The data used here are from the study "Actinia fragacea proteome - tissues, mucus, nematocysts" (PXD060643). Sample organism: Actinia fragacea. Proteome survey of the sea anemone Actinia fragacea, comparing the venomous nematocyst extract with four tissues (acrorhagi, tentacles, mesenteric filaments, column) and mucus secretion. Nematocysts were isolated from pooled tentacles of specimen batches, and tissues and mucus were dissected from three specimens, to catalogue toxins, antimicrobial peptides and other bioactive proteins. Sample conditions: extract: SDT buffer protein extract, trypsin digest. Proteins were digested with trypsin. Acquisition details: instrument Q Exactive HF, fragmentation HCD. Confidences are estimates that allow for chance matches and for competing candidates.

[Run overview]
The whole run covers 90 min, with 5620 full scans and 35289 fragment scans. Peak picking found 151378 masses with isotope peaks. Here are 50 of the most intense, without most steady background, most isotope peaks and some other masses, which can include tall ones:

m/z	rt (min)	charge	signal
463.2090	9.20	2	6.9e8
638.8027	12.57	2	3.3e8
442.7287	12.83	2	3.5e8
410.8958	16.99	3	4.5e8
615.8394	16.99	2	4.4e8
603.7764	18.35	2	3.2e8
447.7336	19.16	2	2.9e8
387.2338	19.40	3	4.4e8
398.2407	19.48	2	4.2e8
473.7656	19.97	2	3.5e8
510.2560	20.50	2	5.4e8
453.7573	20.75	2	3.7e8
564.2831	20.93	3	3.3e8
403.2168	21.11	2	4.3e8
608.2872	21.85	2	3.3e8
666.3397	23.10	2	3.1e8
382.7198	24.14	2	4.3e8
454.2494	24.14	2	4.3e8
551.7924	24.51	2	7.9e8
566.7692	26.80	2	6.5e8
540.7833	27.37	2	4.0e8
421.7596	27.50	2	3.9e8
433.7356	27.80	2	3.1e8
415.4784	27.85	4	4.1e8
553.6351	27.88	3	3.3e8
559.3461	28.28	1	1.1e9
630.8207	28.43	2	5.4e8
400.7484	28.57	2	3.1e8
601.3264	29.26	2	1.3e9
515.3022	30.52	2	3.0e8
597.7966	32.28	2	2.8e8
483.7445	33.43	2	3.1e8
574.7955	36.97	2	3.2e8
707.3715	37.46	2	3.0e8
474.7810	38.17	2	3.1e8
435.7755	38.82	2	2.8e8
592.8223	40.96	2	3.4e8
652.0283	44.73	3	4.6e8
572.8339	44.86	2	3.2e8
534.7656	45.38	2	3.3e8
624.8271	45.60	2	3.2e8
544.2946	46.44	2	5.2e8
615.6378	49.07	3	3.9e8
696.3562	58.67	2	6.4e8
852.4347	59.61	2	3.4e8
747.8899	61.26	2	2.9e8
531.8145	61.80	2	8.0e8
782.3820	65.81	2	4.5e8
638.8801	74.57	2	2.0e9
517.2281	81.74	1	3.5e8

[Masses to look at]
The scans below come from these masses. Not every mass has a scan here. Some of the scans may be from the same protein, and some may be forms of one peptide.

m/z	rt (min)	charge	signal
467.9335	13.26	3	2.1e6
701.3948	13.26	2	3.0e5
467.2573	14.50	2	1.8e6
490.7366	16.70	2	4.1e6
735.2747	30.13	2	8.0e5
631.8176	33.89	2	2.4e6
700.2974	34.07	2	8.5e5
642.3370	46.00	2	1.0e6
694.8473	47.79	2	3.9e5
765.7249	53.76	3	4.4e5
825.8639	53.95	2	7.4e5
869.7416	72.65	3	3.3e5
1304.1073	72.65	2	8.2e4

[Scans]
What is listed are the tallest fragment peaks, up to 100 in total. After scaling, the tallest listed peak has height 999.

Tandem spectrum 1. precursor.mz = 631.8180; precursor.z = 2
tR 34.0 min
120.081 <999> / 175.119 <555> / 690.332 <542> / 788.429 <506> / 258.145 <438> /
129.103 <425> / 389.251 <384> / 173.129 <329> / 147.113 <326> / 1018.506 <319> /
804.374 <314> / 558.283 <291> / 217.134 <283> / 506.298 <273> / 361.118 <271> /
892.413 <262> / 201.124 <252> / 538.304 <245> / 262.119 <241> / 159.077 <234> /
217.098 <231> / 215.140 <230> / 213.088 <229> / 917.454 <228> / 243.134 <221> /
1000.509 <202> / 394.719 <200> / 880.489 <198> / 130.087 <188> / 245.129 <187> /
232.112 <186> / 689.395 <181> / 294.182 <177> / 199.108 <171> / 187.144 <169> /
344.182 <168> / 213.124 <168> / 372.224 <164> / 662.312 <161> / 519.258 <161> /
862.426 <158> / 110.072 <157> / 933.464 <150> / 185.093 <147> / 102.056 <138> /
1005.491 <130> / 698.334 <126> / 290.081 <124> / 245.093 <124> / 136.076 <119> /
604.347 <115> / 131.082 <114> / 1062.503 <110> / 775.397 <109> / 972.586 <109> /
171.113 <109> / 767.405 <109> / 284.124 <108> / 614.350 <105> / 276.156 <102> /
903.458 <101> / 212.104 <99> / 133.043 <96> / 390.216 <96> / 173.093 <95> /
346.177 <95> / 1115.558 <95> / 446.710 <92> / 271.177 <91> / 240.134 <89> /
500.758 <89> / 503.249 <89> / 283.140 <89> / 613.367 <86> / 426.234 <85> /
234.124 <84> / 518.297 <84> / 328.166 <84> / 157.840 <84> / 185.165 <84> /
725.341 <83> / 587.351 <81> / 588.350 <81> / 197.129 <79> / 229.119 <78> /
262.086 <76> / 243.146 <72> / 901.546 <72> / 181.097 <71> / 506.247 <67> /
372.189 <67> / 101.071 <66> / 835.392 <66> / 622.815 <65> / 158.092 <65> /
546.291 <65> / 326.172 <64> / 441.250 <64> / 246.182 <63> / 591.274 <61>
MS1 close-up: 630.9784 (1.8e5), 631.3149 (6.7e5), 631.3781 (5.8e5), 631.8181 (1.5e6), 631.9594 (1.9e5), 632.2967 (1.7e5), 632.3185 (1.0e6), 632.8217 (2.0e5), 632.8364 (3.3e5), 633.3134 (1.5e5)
Peak labels: y1 147.113 | y2 276.156 | y4 506.247 | y6 690.332 | y7 804.374 | y8 917.454 | y9 1018.506 | y10 1115.558 | y10^2+ 558.283 | b2 245.129 | b3 346.177 | y1-18 129.103 | y1-17 130.087 | y2-18 258.145 | b3-18 328.166 | b4-18 441.250 | a2 217.134 | p-18^2+ 622.815 | internal PTIN 426.234 | imm E 102.056 | imm F 120.081
Call: FPTINPSTEEK [0.99]
Source protein: Retinal dehydrogenase 1-like (LOC116308659, A0A6P8J5M4, Actinia tenebrosa)

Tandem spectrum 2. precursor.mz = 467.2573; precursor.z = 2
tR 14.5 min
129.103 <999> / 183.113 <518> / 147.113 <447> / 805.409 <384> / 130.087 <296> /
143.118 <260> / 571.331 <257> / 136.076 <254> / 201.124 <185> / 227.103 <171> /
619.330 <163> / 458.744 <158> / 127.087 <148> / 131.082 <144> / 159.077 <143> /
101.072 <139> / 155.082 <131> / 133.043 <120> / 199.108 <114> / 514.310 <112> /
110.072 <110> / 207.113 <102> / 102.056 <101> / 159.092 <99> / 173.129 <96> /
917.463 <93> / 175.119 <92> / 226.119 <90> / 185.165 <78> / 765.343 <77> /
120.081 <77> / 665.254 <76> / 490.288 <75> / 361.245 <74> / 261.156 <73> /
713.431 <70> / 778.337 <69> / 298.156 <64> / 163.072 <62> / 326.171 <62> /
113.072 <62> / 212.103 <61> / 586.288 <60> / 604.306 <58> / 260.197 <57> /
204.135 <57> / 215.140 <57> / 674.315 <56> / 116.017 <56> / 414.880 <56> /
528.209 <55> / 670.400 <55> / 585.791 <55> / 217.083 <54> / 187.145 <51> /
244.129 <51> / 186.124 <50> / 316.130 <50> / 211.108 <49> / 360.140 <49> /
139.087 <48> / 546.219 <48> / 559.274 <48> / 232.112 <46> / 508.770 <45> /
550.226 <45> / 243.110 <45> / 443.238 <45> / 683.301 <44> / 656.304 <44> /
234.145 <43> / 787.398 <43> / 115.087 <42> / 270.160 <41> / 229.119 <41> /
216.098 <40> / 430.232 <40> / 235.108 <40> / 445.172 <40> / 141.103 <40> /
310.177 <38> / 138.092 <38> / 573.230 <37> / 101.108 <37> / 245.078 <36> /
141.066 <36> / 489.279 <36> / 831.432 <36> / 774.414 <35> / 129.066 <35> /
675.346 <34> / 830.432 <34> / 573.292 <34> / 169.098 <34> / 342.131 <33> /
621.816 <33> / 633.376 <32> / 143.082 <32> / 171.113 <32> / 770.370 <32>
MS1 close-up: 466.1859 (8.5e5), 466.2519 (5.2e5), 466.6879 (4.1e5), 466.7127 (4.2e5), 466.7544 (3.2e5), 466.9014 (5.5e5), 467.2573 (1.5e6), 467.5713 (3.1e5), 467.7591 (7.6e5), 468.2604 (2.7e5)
Peak labels: y1 147.113 | y2 260.197 | y3 361.245 | y4 490.288 | y5 619.330 | y6 805.409 | b5 674.315 | b6 787.398 | y1-18 129.103 | y1-17 130.087 | b2-17 298.156 | b5-18 656.304 | b6-17 770.370 | a1 101.108 | p-17^2+ 458.744 | internal EET-18 342.131 | internal EET 360.140 | internal WEE 445.172 | internal WEET 546.219 | imm E 102.056 | imm W 159.092
Call: KWEETIK [0.99]
Source protein: Protein kinase C and casein kinase substrate in neurons protein 2-like (LOC116306920, A0A6P8J4J8, Actinia tenebrosa)
Probably co-isolated: GTPEVSC[Carbamidomethyl]VGPNRK (3+, m/z 467.57): b2 159.077 | y4 514.310 | y5 571.331 | y6 670.400 | y7 830.432 | y8 917.463

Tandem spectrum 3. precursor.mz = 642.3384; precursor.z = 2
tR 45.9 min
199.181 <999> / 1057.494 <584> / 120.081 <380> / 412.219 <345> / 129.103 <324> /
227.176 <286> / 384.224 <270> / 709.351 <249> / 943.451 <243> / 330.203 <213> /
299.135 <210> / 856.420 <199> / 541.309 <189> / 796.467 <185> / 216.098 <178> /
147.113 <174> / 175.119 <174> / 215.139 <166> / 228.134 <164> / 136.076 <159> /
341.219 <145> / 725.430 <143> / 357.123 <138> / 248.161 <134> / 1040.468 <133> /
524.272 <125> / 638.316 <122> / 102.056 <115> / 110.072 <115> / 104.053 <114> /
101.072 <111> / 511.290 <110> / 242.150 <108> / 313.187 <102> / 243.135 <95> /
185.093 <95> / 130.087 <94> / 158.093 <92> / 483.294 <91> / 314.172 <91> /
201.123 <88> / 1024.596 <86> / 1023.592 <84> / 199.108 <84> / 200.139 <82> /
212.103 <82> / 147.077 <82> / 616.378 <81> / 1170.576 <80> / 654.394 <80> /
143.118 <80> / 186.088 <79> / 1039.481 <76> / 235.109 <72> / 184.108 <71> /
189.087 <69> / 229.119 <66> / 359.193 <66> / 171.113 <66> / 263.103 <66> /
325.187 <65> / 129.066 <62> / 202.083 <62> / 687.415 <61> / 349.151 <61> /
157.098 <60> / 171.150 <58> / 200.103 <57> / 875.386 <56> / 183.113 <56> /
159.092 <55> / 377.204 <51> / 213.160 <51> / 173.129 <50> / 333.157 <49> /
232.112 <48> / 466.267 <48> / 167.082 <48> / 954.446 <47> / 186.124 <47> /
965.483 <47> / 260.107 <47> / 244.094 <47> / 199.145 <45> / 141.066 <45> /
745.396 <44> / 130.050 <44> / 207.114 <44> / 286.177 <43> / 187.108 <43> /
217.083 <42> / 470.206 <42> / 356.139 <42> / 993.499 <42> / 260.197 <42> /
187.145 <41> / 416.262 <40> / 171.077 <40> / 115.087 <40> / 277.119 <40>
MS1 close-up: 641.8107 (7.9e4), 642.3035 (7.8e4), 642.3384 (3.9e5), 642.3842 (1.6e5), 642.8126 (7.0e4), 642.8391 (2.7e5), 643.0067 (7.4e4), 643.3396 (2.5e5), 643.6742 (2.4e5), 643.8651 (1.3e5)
Peak labels: y1 147.113 | y2 248.161 | y3 377.204 | y4 524.272 | y5 638.316 | y6 709.351 | y7 856.420 | y8 943.451 | y9 1057.494 | y10 1170.576 | b2 227.176 | b3 341.219 | y1-18 129.103 | y1-17 130.087 | y3-18 359.193 | y9-18 1039.481 | y9-17 1040.468 | a2 199.181 | internal FAN 333.157 | internal NSF 349.151 | imm E 102.056 | imm F 120.081
Call: IINSFANFETK [0.99]
Source protein: Epoxide hydrolase 1-like (LOC116306879, A0A6P8IZD5, Actinia tenebrosa)

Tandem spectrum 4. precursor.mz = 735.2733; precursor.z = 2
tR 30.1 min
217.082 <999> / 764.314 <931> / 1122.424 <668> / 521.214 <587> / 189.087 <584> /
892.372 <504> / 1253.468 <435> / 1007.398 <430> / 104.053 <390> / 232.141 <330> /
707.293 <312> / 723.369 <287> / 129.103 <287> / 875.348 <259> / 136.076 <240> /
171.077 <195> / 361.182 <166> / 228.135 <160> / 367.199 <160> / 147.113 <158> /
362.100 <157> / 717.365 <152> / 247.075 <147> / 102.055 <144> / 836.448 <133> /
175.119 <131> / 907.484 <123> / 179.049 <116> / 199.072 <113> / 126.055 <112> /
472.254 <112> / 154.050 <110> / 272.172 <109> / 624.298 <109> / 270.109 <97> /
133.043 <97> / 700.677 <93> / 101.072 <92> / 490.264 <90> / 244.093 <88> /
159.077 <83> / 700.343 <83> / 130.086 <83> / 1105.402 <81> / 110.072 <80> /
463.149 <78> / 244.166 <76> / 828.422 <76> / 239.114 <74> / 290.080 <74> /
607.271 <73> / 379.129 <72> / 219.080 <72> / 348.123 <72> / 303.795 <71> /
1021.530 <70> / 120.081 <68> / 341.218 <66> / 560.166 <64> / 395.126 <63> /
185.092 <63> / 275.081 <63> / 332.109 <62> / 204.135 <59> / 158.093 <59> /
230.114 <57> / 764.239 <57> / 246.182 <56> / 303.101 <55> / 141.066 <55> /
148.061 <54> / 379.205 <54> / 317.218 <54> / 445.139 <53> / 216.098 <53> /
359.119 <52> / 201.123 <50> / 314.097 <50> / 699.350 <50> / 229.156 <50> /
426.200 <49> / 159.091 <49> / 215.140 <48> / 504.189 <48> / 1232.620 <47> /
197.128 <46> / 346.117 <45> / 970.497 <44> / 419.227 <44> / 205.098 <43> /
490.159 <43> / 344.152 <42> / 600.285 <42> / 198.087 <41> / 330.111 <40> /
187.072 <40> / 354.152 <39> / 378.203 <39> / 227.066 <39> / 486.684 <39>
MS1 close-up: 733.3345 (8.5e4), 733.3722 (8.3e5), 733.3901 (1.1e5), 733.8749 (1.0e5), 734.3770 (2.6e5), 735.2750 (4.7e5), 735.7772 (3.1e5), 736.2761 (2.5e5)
Peak labels: y1 175.119 | y2 232.141 | y3 361.182 | y4 521.214 | y5 707.293 | y6 764.314 | y7 892.372 | y8 1007.398 | y9 1122.424 | y10 1253.468 | b2 217.082 | b3 348.123 | b4 463.149 | y1-17 158.093 | y4-17 504.189 | y7-17 875.348 | y9-17 1105.402 | b2-18 199.072 | b3-18 330.111 | b4-18 445.139 | b5-18 560.166 | a2 189.087 | internal EG-28 159.077 | internal EG 187.072 | internal DQ-28 216.098 | internal MD-28 219.080 | internal DQ 244.093 | internal MD 247.075 | internal C[Carbamidomethyl]E 290.080 | internal DDQ 359.119 | internal MDD 362.100 | internal MDDQ 490.159 | imm Q 101.072 | imm E 102.055 | imm M 104.053 | imm C(cam) 133.043 | imm W 159.091
Call: SEMDDQGWC[Carbamidomethyl]EGR [0.99]
Source protein: Protein kinase C and casein kinase substrate in neurons protein 2-like (LOC116306920, A0A6P8J4J8, Actinia tenebrosa)

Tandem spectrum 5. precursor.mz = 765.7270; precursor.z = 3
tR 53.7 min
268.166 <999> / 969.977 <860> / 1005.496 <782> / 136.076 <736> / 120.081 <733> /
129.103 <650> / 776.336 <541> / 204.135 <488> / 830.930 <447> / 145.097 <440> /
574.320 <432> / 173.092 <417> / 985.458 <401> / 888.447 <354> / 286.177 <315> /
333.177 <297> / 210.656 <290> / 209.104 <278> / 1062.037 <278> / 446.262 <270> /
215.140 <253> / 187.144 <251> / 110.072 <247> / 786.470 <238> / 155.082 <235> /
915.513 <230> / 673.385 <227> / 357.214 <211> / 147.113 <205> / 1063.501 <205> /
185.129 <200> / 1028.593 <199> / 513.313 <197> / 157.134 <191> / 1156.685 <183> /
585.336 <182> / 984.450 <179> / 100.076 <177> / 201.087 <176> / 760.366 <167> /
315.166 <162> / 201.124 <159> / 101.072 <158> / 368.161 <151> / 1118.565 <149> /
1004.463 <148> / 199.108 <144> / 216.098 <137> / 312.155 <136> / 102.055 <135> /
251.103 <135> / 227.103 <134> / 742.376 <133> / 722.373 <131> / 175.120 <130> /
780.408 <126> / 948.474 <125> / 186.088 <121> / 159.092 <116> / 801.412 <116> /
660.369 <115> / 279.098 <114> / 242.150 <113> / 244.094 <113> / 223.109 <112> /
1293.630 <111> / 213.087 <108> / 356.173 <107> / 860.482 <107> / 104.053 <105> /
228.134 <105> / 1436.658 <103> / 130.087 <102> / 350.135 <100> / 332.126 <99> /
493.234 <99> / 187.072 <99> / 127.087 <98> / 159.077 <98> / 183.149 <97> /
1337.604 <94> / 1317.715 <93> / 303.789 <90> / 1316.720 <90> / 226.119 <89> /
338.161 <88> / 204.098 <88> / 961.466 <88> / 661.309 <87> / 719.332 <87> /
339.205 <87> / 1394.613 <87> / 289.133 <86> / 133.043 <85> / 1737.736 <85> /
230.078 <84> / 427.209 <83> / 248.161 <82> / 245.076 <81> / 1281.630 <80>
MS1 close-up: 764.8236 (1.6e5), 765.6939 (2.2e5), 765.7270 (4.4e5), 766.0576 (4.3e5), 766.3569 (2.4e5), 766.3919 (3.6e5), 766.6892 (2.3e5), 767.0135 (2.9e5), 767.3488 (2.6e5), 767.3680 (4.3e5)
Peak labels: y1 147.113 | y2 204.135 | y3 333.177 | y4 446.262 | y5 574.320 | y6 673.385 | y7 786.470 | y8 915.513 | y9 1028.593 | y10 1156.685 | y11 1316.720 | y13^2+ 780.408 | y14^2+ 830.930 | y15^2+ 888.447 | y16^2+ 969.977 | y17^2+ 1005.496 | y18^2+ 1062.037 | b2 173.092 | b3 286.177 | b4 357.214 | y1-18 129.103 | y1-17 130.087 | y3-18 315.166 | y16-17^2+ 961.466 | b2-18 155.082 | b3-18 268.166 | b4-18 339.205 | b7-17 719.332 | a2 145.097 | internal LA-28 157.134 | internal EG-28 159.077 | internal LA 185.129 | internal EG 187.072 | internal TL-28 187.144 | internal TL 215.140 | internal TN 216.098 | internal VQ 228.134 | internal QL 242.150 | internal NE 244.094 | internal YN[Deamidated]-28 251.103 | internal YN[Deamidated] 279.098 | internal C[Carbamidomethyl]K 289.133 | internal AYN[Deamidated] 350.135 | imm Q 101.072 | imm E 102.055 | imm C(cam) 133.043 | imm Y 136.076 | y11 isotope 1317.715
Call: ATLAYN[Deamidated]TNEC[Carbamidomethyl]KLELVQLEGK [0.99]
Source protein: Glyoxalase domain-containing protein 4-like (LOC116293620, A0A6P8HPE6, Actinia tenebrosa)

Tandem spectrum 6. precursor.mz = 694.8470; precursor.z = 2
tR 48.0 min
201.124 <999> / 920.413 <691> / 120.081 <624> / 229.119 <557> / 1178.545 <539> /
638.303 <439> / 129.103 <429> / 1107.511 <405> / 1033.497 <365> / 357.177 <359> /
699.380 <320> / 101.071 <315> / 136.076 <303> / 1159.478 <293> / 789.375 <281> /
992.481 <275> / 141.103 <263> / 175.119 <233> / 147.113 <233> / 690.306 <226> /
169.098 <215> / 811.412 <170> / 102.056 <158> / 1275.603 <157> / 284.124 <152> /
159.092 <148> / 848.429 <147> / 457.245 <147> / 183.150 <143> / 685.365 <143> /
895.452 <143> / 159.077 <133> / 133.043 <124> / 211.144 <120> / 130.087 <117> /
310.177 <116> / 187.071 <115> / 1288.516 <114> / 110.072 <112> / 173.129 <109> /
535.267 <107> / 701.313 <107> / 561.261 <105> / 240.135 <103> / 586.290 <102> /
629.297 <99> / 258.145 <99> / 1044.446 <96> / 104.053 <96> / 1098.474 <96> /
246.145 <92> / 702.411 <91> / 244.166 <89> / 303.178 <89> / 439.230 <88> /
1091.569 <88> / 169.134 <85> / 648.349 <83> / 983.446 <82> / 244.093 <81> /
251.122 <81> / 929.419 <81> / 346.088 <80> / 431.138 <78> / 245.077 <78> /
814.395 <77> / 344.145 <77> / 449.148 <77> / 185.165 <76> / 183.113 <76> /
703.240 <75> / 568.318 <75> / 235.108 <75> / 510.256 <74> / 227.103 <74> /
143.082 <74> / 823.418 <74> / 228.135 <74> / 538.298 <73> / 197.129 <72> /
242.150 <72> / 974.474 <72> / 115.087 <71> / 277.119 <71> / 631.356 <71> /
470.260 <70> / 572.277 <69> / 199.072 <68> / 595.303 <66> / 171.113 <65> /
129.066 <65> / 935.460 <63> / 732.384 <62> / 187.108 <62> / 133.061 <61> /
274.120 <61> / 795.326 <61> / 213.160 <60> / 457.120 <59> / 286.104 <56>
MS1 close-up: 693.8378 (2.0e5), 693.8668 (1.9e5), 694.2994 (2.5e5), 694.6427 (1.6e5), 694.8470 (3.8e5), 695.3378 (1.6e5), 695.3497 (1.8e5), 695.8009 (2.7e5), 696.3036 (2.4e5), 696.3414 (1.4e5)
Peak labels: y1 175.119 | y3 439.230 | y4 538.298 | y5 685.365 | y6 848.429 | y7 935.460 | y8 992.481 | y9 1107.511 | y10 1178.545 | y11 1275.603 | y11^2+ 638.303 | b2 211.144 | y8-18 974.474 | y11-18^2+ 629.297 | a2 183.150 | internal ADG 244.093 | internal PAD 284.124 | imm F 120.081 | imm Y 136.076
Call: IPADGSYFVYTR [0.99]
Source protein: Retinal dehydrogenase 1-like (LOC116308659, A0A6P8J5M4, Actinia tenebrosa)

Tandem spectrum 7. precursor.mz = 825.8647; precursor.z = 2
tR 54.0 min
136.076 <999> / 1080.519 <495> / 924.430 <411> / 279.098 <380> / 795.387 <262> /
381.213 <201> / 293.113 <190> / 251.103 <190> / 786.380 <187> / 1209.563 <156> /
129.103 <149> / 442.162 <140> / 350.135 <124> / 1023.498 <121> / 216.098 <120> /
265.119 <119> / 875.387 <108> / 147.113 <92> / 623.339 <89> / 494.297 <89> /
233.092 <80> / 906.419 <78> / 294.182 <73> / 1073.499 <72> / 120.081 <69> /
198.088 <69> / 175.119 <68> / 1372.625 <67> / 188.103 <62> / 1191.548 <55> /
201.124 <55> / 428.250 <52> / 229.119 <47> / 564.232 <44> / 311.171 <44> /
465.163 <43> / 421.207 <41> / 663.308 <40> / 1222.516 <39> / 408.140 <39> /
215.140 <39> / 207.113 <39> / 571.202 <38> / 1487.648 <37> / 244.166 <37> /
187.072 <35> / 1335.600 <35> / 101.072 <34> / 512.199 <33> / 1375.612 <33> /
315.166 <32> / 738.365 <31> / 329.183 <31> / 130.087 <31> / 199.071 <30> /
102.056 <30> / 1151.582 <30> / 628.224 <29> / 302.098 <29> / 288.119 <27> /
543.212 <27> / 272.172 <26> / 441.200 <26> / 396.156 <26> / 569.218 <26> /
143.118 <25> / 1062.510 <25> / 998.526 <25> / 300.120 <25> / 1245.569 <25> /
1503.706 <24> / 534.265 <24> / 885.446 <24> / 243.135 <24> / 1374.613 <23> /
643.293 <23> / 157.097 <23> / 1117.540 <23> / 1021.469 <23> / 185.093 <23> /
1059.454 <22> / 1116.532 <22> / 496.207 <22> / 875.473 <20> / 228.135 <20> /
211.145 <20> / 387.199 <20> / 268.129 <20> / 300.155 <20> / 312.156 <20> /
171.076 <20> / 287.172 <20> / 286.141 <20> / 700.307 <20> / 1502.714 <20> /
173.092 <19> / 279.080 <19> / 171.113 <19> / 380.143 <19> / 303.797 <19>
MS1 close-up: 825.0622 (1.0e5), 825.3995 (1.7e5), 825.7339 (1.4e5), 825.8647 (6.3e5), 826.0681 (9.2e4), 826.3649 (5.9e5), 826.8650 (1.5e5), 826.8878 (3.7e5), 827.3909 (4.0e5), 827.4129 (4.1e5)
Peak labels: y1 147.113 | y2 294.182 | y3 381.213 | y4 494.297 | y5 623.339 | y6 738.365 | y7 795.387 | y8 924.430 | y9 1023.498 | y10 1080.519 | y11 1209.563 | y12 1372.625 | y13 1487.648 | b2 279.098 | b3 442.162 | b4 571.202 | b5 628.224 | y1-18 129.103 | y1-17 130.087 | y8-18 906.419 | y10-18 1062.510 | y11-18 1191.548 | a2 251.103 | a4 543.212 | internal GV 157.097 | internal EG 187.072 | internal LS 201.124 | internal EL-28 215.140 | internal VE 229.119 | internal EL 243.135 | internal YE-28 265.119 | internal EGV-18 268.129 | internal EGV 286.141 | internal YE 293.113 | internal EGD 302.098 | internal YEG 350.135 | internal DYE 408.140 | internal DYEG 465.163 | imm E 102.056 | imm F 120.081 | imm Y 136.076
Call: YDYEGVEGDELSFK [0.99]
Source protein: Protein kinase C and casein kinase substrate in neurons protein 2-like (LOC116306920, A0A6P8J4J8, Actinia tenebrosa)

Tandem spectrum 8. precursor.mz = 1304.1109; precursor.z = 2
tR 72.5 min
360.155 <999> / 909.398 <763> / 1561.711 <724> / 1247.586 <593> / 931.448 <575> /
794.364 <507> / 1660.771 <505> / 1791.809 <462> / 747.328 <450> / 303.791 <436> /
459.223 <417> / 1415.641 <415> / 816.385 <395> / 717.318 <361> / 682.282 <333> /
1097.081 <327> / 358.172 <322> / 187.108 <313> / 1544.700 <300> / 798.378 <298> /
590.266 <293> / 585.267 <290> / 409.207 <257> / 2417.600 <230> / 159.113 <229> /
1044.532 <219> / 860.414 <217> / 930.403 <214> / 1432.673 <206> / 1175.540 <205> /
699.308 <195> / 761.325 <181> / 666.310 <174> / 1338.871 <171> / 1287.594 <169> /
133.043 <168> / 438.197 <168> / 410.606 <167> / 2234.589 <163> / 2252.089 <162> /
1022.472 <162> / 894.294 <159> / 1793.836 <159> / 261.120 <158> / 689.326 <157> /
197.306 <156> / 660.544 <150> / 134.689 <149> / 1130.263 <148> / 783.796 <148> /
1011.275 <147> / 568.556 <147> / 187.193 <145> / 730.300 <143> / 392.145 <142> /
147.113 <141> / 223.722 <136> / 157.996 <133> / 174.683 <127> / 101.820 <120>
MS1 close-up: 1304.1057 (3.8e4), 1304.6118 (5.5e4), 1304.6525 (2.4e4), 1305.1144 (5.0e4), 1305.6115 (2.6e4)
Peak labels: y1 147.113 | y3 409.207 | y5 666.310 | y6 794.364 | y7 909.398 | y8 1022.472 | y10 1247.586 | y12 1432.673 | y13 1561.711 | y14 1660.771 | y15 1791.809 | b2 187.108 | b4 358.172 | b7 717.318 | b8 816.385 | b11 1175.540 | y11-17 1287.594 | y12-17 1415.641 | y13-17 1544.700 | b5-17 438.197 | b6-17 585.267 | b7-18 699.308 | b8-18 798.378 | b9-17 930.403 | a2 159.113 | a7 689.326 | internal PFD 360.155 | internal PFDV 459.223 | internal PFDVM 590.266
Call: SVGNPFDVMVEQGPQIDQEQFDK [0.99]
Source protein: Retinal dehydrogenase 1-like (LOC116308659, A0A6P8J5M4, Actinia tenebrosa)

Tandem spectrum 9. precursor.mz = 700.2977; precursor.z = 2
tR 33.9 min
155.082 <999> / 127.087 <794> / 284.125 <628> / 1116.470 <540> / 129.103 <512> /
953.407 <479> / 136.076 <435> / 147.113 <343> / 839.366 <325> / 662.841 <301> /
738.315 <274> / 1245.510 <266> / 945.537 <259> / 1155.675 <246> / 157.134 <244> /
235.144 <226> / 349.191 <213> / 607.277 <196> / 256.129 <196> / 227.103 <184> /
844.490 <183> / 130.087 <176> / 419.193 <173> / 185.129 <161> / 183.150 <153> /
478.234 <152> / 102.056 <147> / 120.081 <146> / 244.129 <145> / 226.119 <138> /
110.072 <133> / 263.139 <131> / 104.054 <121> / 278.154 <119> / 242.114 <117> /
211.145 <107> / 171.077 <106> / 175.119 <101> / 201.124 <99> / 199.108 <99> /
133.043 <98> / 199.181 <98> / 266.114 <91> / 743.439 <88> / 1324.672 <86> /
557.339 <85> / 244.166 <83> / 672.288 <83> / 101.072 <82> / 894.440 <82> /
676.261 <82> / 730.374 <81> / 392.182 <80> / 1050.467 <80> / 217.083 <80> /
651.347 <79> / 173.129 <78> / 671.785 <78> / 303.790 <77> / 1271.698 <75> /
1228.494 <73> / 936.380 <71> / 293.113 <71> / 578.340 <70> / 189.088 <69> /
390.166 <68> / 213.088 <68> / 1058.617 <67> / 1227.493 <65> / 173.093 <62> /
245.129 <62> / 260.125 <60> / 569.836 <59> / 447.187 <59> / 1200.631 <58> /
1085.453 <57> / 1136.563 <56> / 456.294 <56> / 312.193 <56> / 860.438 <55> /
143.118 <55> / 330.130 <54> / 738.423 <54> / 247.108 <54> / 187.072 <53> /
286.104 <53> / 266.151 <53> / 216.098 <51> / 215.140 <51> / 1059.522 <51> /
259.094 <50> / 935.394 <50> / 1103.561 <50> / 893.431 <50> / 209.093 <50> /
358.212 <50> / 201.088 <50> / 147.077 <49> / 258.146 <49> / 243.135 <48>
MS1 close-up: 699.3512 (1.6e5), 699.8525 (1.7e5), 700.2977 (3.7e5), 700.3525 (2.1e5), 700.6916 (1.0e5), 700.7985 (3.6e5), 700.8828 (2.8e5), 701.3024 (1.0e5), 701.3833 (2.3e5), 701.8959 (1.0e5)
Peak labels: y1 147.113 | y2 278.154 | y3 349.191 | y4 478.234 | y5 607.277 | y6 738.315 | y7 839.366 | y8 953.407 | y9 1116.470 | y10 1245.510 | y11^2+ 671.785 | b2 155.082 | b3 284.125 | b4 447.187 | y1-18 129.103 | y1-17 130.087 | y8-18 935.394 | y8-17 936.380 | y10-18 1227.493 | y10-17 1228.494 | b3-18 266.114 | a2 127.087 | a3 256.129 | a4 419.193 | internal EA-28 173.093 | internal PE-28 199.108 | internal EA 201.088 | internal PE-18 209.093 | internal NT 216.098 | internal PE 227.103 | internal EE 259.094 | internal EY 293.113 | internal EEA 330.130 | internal PEY 390.166 | imm E 102.056 | imm M 104.054 | imm Y 136.076 | y11^2+ isotope 672.288
Call: GPEYNTMEEAMK [0.99]
Source protein: Protein kinase C and casein kinase substrate in neurons protein 2-like (LOC116306920, A0A6P8J4J8, Actinia tenebrosa)

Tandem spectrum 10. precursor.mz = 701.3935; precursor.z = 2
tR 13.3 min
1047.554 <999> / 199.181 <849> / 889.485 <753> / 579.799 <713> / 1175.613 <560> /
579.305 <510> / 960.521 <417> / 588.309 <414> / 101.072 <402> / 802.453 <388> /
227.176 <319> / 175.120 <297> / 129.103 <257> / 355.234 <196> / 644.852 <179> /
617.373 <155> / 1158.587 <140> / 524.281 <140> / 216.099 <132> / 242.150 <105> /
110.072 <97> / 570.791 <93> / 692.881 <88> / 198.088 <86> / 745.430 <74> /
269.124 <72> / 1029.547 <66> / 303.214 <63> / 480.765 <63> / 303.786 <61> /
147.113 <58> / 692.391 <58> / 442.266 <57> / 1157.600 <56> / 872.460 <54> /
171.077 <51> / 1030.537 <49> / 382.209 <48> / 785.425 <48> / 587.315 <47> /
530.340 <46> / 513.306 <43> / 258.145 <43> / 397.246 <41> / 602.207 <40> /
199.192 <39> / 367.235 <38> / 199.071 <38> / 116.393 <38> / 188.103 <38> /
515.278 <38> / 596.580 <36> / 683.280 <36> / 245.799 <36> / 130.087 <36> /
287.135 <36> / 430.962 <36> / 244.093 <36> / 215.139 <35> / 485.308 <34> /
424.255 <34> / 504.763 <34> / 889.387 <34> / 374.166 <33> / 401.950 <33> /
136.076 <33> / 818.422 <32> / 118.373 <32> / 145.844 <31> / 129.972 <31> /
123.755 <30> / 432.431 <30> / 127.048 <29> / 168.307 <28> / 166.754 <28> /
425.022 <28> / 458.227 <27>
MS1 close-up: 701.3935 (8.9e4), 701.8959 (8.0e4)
Peak labels: y1 175.120 | y2 303.214 | y4 530.340 | y5 617.373 | y6 745.430 | y7 802.453 | y8 889.485 | y9 960.521 | y9^2+ 480.765 | y10 1047.554 | y10^2+ 524.281 | y11 1175.613 | y11^2+ 588.309 | y12^2+ 644.852 | b2 227.176 | b3 355.234 | b4 442.266 | b5 513.306 | y10-18 1029.547 | y10-17 1030.537 | y10-18^2+ 515.278 | y11-18 1157.600 | y11-17 1158.587 | y11-18^2+ 579.305 | y11-17^2+ 579.799 | b4-18 424.255 | a2 199.181 | a5 485.308 | p-18^2+ 692.391 | p-17^2+ 692.881 | internal QS-28 188.103 | internal QS-18 198.088 | internal QS 216.099 | internal IQ 242.150 | internal QSA-18 269.124 | internal QSA 287.135 | internal QSAS 374.166 | imm Q 101.072
Call: LIQSASGQSNLKR [0.99]
Source protein: Retinal dehydrogenase 1-like (LOC116308659, A0A6P8J5M4, Actinia tenebrosa)

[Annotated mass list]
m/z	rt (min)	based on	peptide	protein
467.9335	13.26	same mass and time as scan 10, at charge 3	LIQSASGQSNLKR	Retinal dehydrogenase 1-like (A0A6P8J5M4)
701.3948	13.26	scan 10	LIQSASGQSNLKR	Retinal dehydrogenase 1-like (A0A6P8J5M4)
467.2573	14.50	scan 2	KWEETIK	Protein kinase C and casein kinase substrate in neurons protein 2-like (A0A6P8J4J8)
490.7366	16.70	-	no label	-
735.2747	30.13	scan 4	SEMDDQGWC[Carbamidomethyl]EGR	Protein kinase C and casein kinase substrate in neurons protein 2-like (A0A6P8J4J8)
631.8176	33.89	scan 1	FPTINPSTEEK	Retinal dehydrogenase 1-like (A0A6P8J5M4)
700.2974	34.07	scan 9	GPEYNTMEEAMK	Protein kinase C and casein kinase substrate in neurons protein 2-like (A0A6P8J4J8)
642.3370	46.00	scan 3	IINSFANFETK	Epoxide hydrolase 1-like (A0A6P8IZD5)
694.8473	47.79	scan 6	IPADGSYFVYTR	Retinal dehydrogenase 1-like (A0A6P8J5M4)
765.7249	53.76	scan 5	ATLAYN[Deamidated]TNEC[Carbamidomethyl]KLELVQLEGK	Glyoxalase domain-containing protein 4-like (A0A6P8HPE6)
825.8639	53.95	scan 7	YDYEGVEGDELSFK	Protein kinase C and casein kinase substrate in neurons protein 2-like (A0A6P8J4J8)
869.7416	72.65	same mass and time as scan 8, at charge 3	SVGNPFDVMVEQGPQIDQEQFDK	Retinal dehydrogenase 1-like (A0A6P8J5M4)
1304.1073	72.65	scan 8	SVGNPFDVMVEQGPQIDQEQFDK	Retinal dehydrogenase 1-like (A0A6P8J5M4)

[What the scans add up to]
- Scans 1, 6, 8 and 10: 4 peptides of Retinal dehydrogenase 1-like (LOC116308659, A0A6P8J5M4, Actinia tenebrosa). These scans cover residues 33-43, 139-150, 247-259 and 325-347 of its 495 residues.
- Scans 2, 4, 7 and 9: 4 peptides of Protein kinase C and casein kinase substrate in neurons protein 2-like (LOC116306920, A0A6P8J4J8, Actinia tenebrosa). These scans cover residues 68-74, 76-87, 402-415 and 424-435 of its 451 residues.